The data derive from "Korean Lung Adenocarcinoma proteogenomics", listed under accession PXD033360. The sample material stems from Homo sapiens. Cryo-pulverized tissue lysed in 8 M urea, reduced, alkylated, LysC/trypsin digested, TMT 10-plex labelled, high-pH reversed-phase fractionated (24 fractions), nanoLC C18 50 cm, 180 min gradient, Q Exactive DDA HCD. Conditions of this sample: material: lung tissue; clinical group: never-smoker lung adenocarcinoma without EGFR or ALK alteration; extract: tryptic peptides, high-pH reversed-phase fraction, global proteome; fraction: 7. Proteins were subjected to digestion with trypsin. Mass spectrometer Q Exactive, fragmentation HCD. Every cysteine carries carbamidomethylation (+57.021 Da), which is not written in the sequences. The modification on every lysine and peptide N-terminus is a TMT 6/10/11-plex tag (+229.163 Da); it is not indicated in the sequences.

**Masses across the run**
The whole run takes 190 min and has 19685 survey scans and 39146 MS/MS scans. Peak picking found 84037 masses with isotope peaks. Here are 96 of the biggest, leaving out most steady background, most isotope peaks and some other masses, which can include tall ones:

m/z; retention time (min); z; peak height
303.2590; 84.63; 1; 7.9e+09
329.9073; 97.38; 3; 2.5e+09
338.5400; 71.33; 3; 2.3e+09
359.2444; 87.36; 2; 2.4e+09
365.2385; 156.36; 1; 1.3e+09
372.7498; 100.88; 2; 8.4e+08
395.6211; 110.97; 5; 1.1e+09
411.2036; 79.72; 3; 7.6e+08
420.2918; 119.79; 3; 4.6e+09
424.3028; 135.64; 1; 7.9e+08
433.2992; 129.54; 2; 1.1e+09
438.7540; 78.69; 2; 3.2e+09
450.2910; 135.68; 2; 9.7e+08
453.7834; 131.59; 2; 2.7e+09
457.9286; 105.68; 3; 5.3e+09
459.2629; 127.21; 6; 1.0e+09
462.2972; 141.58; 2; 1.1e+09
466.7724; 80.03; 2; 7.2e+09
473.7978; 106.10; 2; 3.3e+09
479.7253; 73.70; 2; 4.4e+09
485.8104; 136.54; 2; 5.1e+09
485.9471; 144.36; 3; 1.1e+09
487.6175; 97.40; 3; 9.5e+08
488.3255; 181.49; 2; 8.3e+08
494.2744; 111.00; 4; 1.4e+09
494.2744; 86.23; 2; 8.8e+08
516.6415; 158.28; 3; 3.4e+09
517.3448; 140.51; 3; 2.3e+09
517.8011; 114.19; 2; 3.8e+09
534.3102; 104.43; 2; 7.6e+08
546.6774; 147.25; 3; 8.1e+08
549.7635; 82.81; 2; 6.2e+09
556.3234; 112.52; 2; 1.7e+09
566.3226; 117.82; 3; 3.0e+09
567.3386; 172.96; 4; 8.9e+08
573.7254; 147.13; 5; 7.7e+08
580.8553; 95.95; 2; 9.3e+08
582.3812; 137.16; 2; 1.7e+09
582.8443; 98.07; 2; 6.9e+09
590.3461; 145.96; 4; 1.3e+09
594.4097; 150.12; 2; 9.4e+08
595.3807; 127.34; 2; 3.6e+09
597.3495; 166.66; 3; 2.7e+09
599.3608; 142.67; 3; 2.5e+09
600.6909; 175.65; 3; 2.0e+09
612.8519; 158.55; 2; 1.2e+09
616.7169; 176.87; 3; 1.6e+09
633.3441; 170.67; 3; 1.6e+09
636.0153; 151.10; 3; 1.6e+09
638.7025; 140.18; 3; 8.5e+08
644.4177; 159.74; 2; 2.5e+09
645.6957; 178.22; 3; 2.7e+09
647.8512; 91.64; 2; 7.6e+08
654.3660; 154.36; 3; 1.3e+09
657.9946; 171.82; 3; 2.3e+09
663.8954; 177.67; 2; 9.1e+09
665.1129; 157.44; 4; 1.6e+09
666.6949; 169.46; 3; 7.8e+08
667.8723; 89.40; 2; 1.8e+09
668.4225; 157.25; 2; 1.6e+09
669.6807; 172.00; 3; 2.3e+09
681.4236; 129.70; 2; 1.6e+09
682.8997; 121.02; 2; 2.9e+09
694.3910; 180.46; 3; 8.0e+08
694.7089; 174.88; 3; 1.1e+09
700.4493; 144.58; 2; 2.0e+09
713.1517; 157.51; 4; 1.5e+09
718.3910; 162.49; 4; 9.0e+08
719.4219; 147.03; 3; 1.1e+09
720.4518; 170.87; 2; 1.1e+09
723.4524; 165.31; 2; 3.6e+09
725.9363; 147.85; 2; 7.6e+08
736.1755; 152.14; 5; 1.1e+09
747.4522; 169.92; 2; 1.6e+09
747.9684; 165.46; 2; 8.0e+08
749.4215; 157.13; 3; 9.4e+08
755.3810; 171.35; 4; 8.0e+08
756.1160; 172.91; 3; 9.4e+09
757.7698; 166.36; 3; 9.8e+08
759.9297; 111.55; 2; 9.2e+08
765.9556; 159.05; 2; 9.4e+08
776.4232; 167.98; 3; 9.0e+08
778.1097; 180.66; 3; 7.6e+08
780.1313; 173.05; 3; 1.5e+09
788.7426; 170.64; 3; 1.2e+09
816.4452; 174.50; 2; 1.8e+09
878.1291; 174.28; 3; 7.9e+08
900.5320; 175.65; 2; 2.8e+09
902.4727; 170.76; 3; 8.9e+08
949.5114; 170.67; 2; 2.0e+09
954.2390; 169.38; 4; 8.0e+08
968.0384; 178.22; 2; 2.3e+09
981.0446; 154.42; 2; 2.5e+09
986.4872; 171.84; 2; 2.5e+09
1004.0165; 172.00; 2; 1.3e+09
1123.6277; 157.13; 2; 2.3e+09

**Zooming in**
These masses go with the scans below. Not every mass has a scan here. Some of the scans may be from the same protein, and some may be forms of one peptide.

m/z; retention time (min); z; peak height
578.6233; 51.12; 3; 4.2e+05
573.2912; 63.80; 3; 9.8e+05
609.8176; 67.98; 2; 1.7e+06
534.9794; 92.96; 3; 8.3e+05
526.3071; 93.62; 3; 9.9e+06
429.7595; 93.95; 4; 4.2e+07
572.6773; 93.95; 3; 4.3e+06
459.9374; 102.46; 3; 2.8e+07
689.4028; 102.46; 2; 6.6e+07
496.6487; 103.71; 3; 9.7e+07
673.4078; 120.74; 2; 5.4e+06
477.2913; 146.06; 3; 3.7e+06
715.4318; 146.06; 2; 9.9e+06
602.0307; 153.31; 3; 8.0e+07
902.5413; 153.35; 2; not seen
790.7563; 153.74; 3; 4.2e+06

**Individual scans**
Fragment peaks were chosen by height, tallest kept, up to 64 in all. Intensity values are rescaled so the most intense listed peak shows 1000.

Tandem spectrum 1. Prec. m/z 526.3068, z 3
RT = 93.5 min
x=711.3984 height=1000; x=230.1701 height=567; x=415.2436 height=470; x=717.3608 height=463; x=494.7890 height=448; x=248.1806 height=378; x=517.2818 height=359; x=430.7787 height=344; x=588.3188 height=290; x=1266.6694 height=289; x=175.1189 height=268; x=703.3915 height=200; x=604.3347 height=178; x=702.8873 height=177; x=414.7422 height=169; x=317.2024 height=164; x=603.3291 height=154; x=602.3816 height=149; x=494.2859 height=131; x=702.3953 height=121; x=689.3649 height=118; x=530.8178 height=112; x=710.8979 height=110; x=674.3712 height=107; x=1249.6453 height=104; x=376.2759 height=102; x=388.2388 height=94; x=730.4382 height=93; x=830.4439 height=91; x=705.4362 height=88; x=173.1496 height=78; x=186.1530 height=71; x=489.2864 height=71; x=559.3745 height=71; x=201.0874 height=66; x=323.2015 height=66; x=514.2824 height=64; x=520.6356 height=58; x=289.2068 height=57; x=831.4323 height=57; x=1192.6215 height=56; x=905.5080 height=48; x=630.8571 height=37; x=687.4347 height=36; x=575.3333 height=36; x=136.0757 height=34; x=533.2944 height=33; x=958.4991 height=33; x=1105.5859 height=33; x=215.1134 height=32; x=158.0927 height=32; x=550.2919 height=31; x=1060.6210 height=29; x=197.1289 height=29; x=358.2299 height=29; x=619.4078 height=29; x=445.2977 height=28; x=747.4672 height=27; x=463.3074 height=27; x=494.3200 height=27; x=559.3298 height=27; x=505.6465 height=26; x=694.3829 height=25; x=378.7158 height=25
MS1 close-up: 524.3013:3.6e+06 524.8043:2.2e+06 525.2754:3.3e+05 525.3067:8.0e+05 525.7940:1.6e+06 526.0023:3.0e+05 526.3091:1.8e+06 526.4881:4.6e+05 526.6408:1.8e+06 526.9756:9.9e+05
ID: SAEAELQSKR
Est. probability: 99%
From: Plectin (PLEC, Q15149)
Marked peaks: 230.17: tag ion; 717.36: b5; 517.28: b3; 430.78: y5^2; 588.32: b4; 175.12: y1; 317.20: b1; 602.38: y3-NH3; 689.36: a5; 530.82: y7^2; 388.24: b2; 730.44: y4-NH3; 830.44: b6; 489.29: a3; 520.64: precursor-NH3^3; 289.21: a1; 630.86: y9^2; 958.50: b7; 158.09: y1-NH3; 1060.62: y7; 619.41: y3; 747.47: y4

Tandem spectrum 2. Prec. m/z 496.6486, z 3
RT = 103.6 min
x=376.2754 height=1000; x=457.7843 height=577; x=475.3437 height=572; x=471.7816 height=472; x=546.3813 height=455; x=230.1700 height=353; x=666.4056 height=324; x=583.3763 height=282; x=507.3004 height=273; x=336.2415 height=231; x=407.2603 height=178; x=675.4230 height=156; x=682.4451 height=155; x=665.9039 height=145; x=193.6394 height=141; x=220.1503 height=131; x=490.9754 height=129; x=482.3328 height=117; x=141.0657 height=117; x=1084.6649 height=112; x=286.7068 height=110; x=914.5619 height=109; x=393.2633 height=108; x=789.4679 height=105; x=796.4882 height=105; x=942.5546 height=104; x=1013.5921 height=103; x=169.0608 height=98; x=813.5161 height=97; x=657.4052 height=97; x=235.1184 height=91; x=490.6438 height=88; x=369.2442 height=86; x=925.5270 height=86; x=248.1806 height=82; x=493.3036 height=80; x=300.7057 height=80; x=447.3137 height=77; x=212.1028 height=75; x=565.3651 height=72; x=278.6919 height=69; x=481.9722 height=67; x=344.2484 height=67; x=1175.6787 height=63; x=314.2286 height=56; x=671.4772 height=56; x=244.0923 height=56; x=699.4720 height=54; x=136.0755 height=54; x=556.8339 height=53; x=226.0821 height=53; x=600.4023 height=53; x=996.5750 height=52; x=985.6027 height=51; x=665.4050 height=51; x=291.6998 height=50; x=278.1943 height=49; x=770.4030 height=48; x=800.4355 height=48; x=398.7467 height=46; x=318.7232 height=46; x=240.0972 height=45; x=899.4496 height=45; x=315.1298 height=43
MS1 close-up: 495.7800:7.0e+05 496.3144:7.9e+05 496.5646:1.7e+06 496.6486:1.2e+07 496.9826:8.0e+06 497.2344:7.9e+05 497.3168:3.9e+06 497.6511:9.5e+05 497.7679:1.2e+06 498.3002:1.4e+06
ID: RLTVNEAVK
Est. probability: 99%
From: Plectin (PLEC, Q15149)
Marked peaks: 376.28: y1; 475.34: y2; 471.78: b6^2; 546.38: y3; 230.17: tag ion; 583.38: b3-NH3; 507.30: b7^2; 407.26: b5^2; 675.42: y4; 682.45: b4-NH3; 193.64: b1^2; 490.98: precursor-NH3^3; 482.33: b2-NH3; 1084.66: y8-H2O; 914.56: a6; 789.47: y5; 796.49: b5-NH3; 942.55: b6; 1013.59: b7; 813.52: b5; 490.64: precursor-H2O^3; 925.53: b6-NH3; 300.71: b3^2; 671.48: a4; 244.09: internal-NE; 699.47: b4; 556.83: b8^2; 226.08: internal-NE-H2O; 600.40: b3; 996.58: b7-NH3; 985.60: a7; 291.70: b3-H2O^2; 398.75: b5-NH3^2; 315.13: internal-NEA

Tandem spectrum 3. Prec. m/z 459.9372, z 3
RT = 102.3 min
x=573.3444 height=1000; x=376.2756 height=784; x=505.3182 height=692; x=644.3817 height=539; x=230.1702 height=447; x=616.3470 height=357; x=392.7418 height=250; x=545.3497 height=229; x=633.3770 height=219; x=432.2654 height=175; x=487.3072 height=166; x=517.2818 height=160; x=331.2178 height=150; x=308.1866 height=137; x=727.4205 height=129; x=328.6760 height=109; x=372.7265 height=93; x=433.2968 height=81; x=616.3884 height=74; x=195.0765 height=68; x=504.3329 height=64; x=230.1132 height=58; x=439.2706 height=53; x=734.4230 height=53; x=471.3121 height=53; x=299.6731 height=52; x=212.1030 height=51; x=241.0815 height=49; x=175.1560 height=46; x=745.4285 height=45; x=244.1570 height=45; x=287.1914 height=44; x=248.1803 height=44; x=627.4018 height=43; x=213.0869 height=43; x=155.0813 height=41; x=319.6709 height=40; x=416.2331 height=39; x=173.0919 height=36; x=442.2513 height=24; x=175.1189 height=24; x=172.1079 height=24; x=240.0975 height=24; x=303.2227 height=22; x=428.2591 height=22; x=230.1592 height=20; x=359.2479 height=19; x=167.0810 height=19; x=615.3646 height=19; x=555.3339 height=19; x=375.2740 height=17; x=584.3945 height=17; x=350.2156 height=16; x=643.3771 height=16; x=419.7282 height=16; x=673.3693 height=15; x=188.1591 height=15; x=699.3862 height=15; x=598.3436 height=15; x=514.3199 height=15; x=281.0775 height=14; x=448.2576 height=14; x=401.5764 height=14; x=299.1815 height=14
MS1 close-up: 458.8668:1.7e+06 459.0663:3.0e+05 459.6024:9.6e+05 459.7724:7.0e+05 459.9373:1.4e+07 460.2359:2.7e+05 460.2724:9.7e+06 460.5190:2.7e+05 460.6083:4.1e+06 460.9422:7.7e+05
ID: TELATQEK
Est. probability: 99%
From: Plectin (PLEC, Q15149)
Marked peaks: 573.34: b3; 376.28: y1; 505.32: y2; 644.38: b4; 230.17: tag ion; 616.35: y3-NH3; 545.35: a3; 633.38: y3; 432.27: a2; 487.31: y2-H2O; 331.22: b1; 308.19: y3-H2O^2; 727.42: b5-H2O; 616.39: a4; 230.11: internal-TQ; 734.42: y4; 212.10: internal-TQ-H2O; 745.43: b5; 244.16: y2-H2O^2; 155.08: internal-AT-H2O; 173.09: internal-AT; 442.25: b2-H2O; 303.22: a1; 359.25: y1-NH3; 615.36: y3-H2O; 555.33: b3-H2O

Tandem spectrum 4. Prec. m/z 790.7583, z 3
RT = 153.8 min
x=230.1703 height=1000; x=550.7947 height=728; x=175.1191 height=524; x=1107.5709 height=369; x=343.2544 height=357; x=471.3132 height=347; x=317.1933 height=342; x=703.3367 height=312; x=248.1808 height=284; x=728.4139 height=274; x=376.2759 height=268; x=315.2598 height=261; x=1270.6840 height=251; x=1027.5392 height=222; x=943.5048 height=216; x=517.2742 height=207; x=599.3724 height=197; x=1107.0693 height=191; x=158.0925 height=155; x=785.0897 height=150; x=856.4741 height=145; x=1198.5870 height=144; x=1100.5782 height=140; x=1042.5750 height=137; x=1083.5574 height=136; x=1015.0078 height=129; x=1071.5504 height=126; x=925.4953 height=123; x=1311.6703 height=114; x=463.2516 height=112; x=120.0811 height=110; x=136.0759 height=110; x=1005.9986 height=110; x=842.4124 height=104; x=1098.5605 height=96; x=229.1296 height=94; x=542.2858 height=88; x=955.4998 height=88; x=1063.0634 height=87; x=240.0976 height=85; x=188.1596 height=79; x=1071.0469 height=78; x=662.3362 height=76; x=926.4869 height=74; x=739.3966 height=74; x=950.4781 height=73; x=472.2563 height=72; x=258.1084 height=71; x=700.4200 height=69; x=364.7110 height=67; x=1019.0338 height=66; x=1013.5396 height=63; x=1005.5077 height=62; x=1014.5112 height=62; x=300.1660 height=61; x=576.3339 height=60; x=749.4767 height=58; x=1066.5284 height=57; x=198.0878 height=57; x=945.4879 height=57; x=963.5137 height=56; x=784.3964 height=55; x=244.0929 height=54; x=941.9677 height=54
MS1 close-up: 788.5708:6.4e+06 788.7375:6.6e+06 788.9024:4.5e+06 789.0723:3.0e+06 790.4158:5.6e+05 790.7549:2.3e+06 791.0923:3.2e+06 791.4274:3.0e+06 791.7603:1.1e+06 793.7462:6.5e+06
ID: LQQEQSVLDQLRGEAEAAR
Est. probability: 99%
From: Plectin (PLEC, Q15149)
Marked peaks: 230.17: tag ion; 550.79: y10^2; 175.12: y1; 343.25: b1; 471.31: b2; 317.19: y3; 703.34: y7; 728.41: b4; 315.26: a1; 1270.68: b9; 1027.54: b16^2; 943.50: b6; 517.27: y5; 599.37: b3; 158.09: y1-NH3; 785.09: precursor-NH3^3; 856.47: b5; 1198.59: y11-NH3; 1100.58: y10; 1042.58: b7; 1083.56: y10-NH3; 1015.01: y18^2 isotope; 925.50: b6-H2O; 1311.67: y12-NH3; 1006.00: y18-NH3^2; 842.41: y8-NH3; 229.13: y2-NH3; 542.29: y10-NH3^2; 955.50: y9-NH3; 1063.06: b17^2; 240.10: internal-QE-H2O; 926.49: b6-NH3; 950.48: y17^2; 258.11: internal-QE; 700.42: a4; 1019.03: b16-NH3^2; 1005.51: y18-H2O^2; 1014.51: y18^2; 300.17: y3-NH3; 244.09: internal-DQ; 941.97: y17-NH3^2

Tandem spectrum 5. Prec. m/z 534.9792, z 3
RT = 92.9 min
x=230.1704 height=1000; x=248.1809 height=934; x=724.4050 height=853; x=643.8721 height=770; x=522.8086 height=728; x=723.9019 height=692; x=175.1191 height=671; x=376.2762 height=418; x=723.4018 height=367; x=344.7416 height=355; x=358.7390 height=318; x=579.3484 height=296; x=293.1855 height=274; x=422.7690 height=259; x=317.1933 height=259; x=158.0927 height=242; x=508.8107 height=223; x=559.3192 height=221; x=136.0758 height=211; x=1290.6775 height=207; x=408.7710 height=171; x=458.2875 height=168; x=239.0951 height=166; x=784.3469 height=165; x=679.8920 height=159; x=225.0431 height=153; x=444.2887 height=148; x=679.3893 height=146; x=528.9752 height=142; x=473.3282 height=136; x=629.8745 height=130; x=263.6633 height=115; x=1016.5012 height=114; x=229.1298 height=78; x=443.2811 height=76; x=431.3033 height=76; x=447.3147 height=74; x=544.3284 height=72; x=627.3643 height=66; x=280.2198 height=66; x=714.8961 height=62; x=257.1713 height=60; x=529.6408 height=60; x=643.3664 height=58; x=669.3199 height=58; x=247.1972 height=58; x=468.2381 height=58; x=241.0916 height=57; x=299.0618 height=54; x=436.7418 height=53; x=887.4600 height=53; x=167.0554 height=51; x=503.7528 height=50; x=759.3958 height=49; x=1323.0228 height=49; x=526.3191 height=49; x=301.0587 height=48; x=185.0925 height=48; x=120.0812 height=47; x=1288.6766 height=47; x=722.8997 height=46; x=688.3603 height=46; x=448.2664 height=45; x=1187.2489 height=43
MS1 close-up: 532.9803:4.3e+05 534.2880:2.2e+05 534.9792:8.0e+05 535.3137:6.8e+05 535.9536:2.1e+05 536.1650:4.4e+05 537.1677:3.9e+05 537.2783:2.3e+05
ID: KEQAELEAAR
Est. probability: 99%
From: Plectin (PLEC, Q15149)
Marked peaks: 230.17: tag ion; 643.87: b7^2; 522.81: b5^2; 175.12: y1; 358.74: b2^2; 579.35: b6^2; 422.77: b3^2; 317.19: y3; 158.09: y1-NH3; 559.32: y5; 458.29: b4^2; 679.89: b8^2 isotope; 679.39: b8^2; 528.98: precursor-H2O^3; 1016.50: y9; 229.13: y2-NH3; 887.46: y8; 759.40: y7; 688.36: y6

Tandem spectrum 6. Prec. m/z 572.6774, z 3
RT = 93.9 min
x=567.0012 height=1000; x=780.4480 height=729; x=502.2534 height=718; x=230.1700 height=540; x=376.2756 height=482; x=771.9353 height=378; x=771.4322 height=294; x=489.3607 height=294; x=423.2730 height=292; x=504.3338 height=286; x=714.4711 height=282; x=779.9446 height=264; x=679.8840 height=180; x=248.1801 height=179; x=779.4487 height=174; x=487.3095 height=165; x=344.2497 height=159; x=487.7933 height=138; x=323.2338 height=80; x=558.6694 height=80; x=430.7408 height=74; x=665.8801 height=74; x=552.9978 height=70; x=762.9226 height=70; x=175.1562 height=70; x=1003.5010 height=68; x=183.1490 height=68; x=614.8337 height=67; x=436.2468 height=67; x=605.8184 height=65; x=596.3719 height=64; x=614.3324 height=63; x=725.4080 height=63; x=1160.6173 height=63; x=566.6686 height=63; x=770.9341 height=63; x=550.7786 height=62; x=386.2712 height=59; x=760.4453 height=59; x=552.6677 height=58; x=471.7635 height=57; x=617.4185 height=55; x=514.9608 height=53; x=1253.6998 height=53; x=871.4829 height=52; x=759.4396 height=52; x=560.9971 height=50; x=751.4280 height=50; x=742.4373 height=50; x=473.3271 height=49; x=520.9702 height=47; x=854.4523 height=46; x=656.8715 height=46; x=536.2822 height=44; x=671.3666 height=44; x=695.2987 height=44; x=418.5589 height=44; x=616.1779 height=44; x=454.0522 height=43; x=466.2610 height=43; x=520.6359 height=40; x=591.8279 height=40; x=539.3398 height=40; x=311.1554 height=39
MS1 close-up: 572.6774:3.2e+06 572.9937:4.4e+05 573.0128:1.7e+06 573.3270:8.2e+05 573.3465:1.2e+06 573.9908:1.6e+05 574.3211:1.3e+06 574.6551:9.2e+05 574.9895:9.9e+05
ID: RQVEEAERLK
Est. probability: 99%
From: Plectin (PLEC, Q15149)
Marked peaks: 567.00: precursor-NH3^3; 230.17: tag ion; 376.28: y1; 489.36: y2; 423.27: y5^2; 487.79: y6^2; 323.23: y3^2; 665.88: y9^2; 614.83: b8^2 isotope; 436.25: b5^2; 605.82: b8-NH3^2; 596.37: b3-NH3; 614.33: b8^2; 725.41: b4-NH3; 566.67: precursor-H2O^3; 386.27: b1; 471.76: b6^2; 871.48: b5; 742.44: b4; 854.45: b5-NH3; 656.87: y9-H2O^2; 536.28: b7^2

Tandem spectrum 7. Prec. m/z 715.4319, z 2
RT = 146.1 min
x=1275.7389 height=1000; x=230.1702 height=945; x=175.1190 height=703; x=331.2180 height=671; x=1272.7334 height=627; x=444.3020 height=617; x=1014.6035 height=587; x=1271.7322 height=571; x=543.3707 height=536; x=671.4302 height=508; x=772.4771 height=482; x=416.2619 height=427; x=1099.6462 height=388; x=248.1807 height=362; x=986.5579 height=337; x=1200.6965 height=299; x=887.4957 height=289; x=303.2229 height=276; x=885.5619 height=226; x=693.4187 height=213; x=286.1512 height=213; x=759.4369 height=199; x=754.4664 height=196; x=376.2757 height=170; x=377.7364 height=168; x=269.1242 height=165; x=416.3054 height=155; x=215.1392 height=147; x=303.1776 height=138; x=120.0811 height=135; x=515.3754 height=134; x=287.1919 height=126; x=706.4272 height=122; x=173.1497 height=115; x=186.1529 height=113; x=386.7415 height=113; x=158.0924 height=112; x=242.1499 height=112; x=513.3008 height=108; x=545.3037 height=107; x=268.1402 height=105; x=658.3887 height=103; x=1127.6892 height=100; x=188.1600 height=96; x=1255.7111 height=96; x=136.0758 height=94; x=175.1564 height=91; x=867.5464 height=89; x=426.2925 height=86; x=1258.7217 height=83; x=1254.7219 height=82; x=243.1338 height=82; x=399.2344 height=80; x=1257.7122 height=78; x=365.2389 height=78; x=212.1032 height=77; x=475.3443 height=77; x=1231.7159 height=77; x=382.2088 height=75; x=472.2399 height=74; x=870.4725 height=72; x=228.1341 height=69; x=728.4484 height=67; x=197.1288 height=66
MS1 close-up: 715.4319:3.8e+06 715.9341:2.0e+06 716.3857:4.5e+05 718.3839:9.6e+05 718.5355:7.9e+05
ID: TLVQTLEIQR
Est. probability: 99%
From: Plectin (PLEC, Q15149)
Marked peaks: 230.17: tag ion; 175.12: y1; 331.22: b1; 444.30: b2; 1014.60: b7; 543.37: b3; 671.43: b4; 772.48: b5; 416.26: y3; 1099.65: y9; 986.56: y8; 887.50: y7; 303.22: a1; 885.56: b6; 286.15: y2-NH3; 759.44: y6; 754.47: b5-H2O; 416.31: a2; 215.14: internal-TL; 303.18: y2; 515.38: a3; 706.43: precursor-H2O^2; 158.09: y1-NH3; 242.15: internal-IQ; 545.30: y4; 658.39: y5; 1127.69: b8; 867.55: b6-H2O; 426.29: b2-H2O; 243.13: internal-LE; 399.23: y3-NH3; 472.24: internal-QTLE; 870.47: y7-NH3; 228.13: internal-VQ; 197.13: internal-TL-H2O

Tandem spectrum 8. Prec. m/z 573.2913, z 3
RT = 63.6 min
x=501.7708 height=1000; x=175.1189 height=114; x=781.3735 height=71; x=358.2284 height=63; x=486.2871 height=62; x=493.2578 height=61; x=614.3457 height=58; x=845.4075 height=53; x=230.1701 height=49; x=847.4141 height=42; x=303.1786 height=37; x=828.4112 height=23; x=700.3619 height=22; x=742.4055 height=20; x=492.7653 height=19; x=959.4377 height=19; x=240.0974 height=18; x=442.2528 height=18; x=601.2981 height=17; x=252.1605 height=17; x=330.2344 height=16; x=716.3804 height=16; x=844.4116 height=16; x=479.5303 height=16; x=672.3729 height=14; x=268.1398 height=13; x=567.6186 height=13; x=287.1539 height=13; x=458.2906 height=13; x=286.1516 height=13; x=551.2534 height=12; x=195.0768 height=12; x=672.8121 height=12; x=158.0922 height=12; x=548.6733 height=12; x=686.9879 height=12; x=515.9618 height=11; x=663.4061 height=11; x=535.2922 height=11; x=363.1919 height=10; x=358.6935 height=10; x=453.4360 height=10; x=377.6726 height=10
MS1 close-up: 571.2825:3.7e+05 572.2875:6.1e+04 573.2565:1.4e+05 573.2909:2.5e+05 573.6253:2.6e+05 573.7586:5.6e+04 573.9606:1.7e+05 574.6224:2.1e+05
ID: QQQQMEQERQR
Est. probability: 99%
From: Plectin (PLEC, Q15149)
Marked peaks: 175.12: y1; 358.23: b1; 486.29: b2; 614.35: b3; 230.17: tag ion; 303.18: y2; 742.41: b4; 959.44: y7-NH3; 442.25: y3-NH3; 330.23: a1; 716.38: y5; 567.62: precursor-NH3^3; 458.29: a2; 286.15: y2-NH3; 158.09: y1-NH3; 358.69: y5^2

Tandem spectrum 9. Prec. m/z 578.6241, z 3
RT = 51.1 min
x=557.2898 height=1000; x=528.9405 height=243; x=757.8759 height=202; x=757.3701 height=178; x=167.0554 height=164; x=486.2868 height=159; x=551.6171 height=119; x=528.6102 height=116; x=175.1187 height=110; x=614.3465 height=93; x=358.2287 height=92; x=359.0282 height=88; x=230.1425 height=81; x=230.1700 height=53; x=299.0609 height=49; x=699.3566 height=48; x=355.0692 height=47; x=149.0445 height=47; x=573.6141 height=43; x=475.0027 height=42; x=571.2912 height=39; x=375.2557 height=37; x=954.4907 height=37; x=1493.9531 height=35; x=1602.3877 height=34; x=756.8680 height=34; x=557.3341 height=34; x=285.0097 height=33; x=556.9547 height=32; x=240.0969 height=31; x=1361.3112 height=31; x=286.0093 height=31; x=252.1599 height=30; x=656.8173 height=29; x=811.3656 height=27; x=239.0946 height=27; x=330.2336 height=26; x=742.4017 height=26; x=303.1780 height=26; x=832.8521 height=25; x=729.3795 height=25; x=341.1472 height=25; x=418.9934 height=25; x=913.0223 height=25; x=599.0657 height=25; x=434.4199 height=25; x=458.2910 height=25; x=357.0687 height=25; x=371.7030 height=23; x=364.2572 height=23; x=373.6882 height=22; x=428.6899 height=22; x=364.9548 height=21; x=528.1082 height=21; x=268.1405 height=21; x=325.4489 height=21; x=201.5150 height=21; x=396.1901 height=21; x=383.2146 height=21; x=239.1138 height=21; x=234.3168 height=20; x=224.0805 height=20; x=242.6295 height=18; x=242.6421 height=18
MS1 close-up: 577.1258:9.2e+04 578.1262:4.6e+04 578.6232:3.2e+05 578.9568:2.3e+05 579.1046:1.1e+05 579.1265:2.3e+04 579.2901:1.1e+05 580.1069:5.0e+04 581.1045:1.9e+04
Compared with scan 8, the neutral mass is about 16.00 Da heavier. The peaks in common include scan 8's b1, b2, b3, b4, y1 and y2.
ID: QQQQM(ox)EQERQR
Est. probability: 99%
From: Plectin (PLEC, Q15149)
Marked peaks: 557.29: precursor-CH4SO^3; 486.29: b2; 175.12: y1; 614.35: b3; 358.23: b1; 230.14: y3^2; 230.17: tag ion; 699.36: y5-NH3; 571.29: y4-NH3; 330.23: a1; 742.40: b4; 303.18: y2; 458.29: a2

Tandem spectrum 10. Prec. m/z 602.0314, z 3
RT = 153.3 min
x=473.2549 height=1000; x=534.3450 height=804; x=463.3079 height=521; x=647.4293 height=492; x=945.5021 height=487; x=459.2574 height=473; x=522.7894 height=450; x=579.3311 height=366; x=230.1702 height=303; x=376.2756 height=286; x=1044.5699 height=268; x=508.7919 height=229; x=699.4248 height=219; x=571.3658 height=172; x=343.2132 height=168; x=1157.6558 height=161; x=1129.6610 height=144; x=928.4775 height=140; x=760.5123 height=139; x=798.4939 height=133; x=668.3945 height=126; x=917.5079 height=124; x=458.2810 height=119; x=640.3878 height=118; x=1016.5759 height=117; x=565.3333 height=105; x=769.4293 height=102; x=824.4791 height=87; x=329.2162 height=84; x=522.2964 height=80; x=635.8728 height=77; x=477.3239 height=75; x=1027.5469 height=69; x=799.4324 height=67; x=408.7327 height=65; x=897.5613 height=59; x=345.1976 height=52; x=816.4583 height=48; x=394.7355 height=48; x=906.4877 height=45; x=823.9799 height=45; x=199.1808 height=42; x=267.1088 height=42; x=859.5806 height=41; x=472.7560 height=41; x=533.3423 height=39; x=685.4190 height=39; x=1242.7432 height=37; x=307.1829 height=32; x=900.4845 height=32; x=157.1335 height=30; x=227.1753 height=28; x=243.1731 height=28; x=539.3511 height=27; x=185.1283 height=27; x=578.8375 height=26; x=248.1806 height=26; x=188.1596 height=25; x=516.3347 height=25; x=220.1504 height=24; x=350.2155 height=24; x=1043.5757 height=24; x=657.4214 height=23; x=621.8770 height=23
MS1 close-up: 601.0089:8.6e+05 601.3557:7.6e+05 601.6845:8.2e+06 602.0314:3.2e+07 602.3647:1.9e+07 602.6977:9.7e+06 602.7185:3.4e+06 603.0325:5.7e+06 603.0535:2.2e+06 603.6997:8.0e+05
ID: VRAEMEVLLASK
Est. probability: 99%
From: Plectin (PLEC, Q15149)
Marked peaks: 473.25: b6^2; 534.35: y3; 463.31: y2; 647.43: y4; 945.50: b6; 522.79: b7^2; 579.33: b8^2; 230.17: tag ion; 376.28: y1; 1044.57: b7; 343.21: b4^2; 1157.66: b8; 1129.66: a8; 928.48: b6-NH3; 760.51: y5; 668.39: b4-NH3; 917.51: a6; 1016.58: a7; 635.87: b9^2; 1027.55: b7-NH3; 799.43: b5-NH3; 408.73: b5^2; 816.46: b5; 199.18: internal-LL-CO; 859.58: y6; 685.42: b4; 157.13: internal-LA-CO; 227.18: internal-LL; 243.17: b2^2; 539.35: b3-NH3; 185.13: internal-LA; 516.33: y3-H2O; 657.42: a4
Apparently also in the isolation window: DLIQVVHEYTK, charge 3, m/z 601.69; its peaks: 458.28: b2; 477.32: y2; 571.37: b3; 640.39: y3; 699.42: b4; 769.43: y4; 798.49: b5; 897.56: b6; 906.49: y5

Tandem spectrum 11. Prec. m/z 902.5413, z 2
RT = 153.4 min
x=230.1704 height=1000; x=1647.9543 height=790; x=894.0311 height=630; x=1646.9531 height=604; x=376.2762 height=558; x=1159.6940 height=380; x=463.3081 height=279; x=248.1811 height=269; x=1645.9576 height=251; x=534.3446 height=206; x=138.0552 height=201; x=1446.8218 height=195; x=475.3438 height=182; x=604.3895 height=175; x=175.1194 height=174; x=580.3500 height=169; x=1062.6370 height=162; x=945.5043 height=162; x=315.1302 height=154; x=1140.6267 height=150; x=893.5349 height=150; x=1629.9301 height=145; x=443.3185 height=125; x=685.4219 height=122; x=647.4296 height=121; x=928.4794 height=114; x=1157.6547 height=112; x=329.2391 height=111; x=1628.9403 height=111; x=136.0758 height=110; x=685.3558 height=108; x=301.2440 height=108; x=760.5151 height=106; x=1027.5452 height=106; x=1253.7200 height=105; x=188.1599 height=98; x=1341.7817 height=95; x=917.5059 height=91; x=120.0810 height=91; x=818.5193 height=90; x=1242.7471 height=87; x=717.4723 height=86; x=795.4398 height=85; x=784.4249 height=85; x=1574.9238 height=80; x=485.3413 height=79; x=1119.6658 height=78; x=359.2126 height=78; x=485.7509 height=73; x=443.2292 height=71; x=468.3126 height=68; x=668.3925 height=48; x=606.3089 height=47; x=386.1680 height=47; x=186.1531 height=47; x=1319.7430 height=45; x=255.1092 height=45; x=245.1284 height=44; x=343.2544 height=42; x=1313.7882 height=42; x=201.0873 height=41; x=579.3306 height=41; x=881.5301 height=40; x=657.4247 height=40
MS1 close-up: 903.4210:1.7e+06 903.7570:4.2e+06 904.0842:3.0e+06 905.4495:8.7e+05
The same neutral mass as scan 10, at another charge and at about the same time. The peaks in common include scan 10's b6, b8, b8^2, y1, y2, y3, y4 and y5.
ID: VRAEMEVLLASK
Est. probability: 99%
From: Plectin (PLEC, Q15149)
Marked peaks: 230.17: tag ion; 894.03: precursor-NH3^2; 376.28: y1; 463.31: y2; 534.34: y3; 945.50: b6; 1140.63: b8-NH3; 893.53: precursor-H2O^2; 685.42: b4; 647.43: y4; 928.48: b6-NH3; 1157.65: b8; 329.24: b1; 301.24: a1; 760.52: y5; 1027.55: b7-NH3; 1253.72: b9-NH3; 1341.78: b10; 917.51: a6; 485.34: b2; 1119.67: y8; 468.31: b2-NH3; 668.39: b4-NH3; 1319.74: y10; 1313.79: a10; 579.33: b8^2; 657.42: a4

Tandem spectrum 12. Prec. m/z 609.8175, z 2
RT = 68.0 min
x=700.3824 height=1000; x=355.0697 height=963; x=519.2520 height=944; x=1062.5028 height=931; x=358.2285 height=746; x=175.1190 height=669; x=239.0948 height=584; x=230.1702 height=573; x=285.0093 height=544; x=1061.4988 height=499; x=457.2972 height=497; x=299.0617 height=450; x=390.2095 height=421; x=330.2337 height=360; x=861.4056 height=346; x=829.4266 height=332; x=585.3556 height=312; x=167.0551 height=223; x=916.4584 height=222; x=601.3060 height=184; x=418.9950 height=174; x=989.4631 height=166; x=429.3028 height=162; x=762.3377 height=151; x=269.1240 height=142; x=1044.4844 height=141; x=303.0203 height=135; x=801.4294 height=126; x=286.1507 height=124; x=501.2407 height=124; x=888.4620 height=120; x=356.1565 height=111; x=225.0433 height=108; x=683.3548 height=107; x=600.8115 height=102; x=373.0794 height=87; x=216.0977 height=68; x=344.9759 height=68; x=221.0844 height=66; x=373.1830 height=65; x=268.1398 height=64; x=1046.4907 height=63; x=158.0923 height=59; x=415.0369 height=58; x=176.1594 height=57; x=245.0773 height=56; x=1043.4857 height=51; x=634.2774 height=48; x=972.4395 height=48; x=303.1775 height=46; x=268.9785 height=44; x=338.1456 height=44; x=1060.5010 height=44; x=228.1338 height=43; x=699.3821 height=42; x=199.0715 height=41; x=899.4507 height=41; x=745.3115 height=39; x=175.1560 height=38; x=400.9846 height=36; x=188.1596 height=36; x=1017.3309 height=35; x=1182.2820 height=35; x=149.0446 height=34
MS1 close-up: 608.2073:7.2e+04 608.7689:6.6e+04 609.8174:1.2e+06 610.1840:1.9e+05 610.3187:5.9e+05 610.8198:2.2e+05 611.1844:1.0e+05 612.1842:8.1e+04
ID: QVQDESQR
Est. probability: 99%
From: Plectin (PLEC, Q15149)
Marked peaks: 700.38: b4; 519.25: y4; 358.23: b1; 175.12: y1; 230.17: tag ion; 457.30: b2; 390.21: y3; 330.23: a1; 861.41: y7; 829.43: b5; 585.36: b3; 916.46: b6; 601.31: precursor-NH3^2; 429.30: a2; 762.34: y6; 801.43: a5; 286.15: y2-NH3; 501.24: y4-H2O; 888.46: a6; 683.35: b4-NH3; 600.81: precursor-H2O^2; 216.10: internal-SQ; 373.18: y3-NH3; 158.09: y1-NH3; 245.08: internal-DE; 634.28: y5; 303.18: y2; 228.13: internal-VQ; 745.31: y6-NH3

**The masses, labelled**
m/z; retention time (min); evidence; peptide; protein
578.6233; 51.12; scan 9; QQQQM(ox)EQERQR; PLEC
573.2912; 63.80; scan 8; QQQQMEQERQR; PLEC
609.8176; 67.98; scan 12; QVQDESQR; PLEC
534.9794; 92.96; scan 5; KEQAELEAAR; PLEC
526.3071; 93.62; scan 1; SAEAELQSKR; PLEC
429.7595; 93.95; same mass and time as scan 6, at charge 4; RQVEEAERLK; PLEC
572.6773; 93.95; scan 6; RQVEEAERLK; PLEC
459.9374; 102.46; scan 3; TELATQEK; PLEC
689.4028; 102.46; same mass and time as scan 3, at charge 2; TELATQEK; PLEC
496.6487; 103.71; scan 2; RLTVNEAVK; PLEC
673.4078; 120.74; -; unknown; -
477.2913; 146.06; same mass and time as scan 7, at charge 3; TLVQTLEIQR; PLEC
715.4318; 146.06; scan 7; TLVQTLEIQR; PLEC
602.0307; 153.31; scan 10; VRAEMEVLLASK; PLEC
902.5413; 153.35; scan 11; VRAEMEVLLASK; PLEC
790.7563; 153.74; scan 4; LQQEQSVLDQLRGEAEAAR; PLEC

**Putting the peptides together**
- Scans 1, 2, 3, 4, 5, 6, 7, 8, 9, 10, 11 and 12: 10 peptides of Plectin (PLEC, Q15149). These scans cover residues 1639-1646, 1710-1719, 1897-1908, 2099-2108, 2206-2224, 2246-2255, 2557-2564, 2566-2575, 2674-2684 and 2884-2892 of its 4684 residues.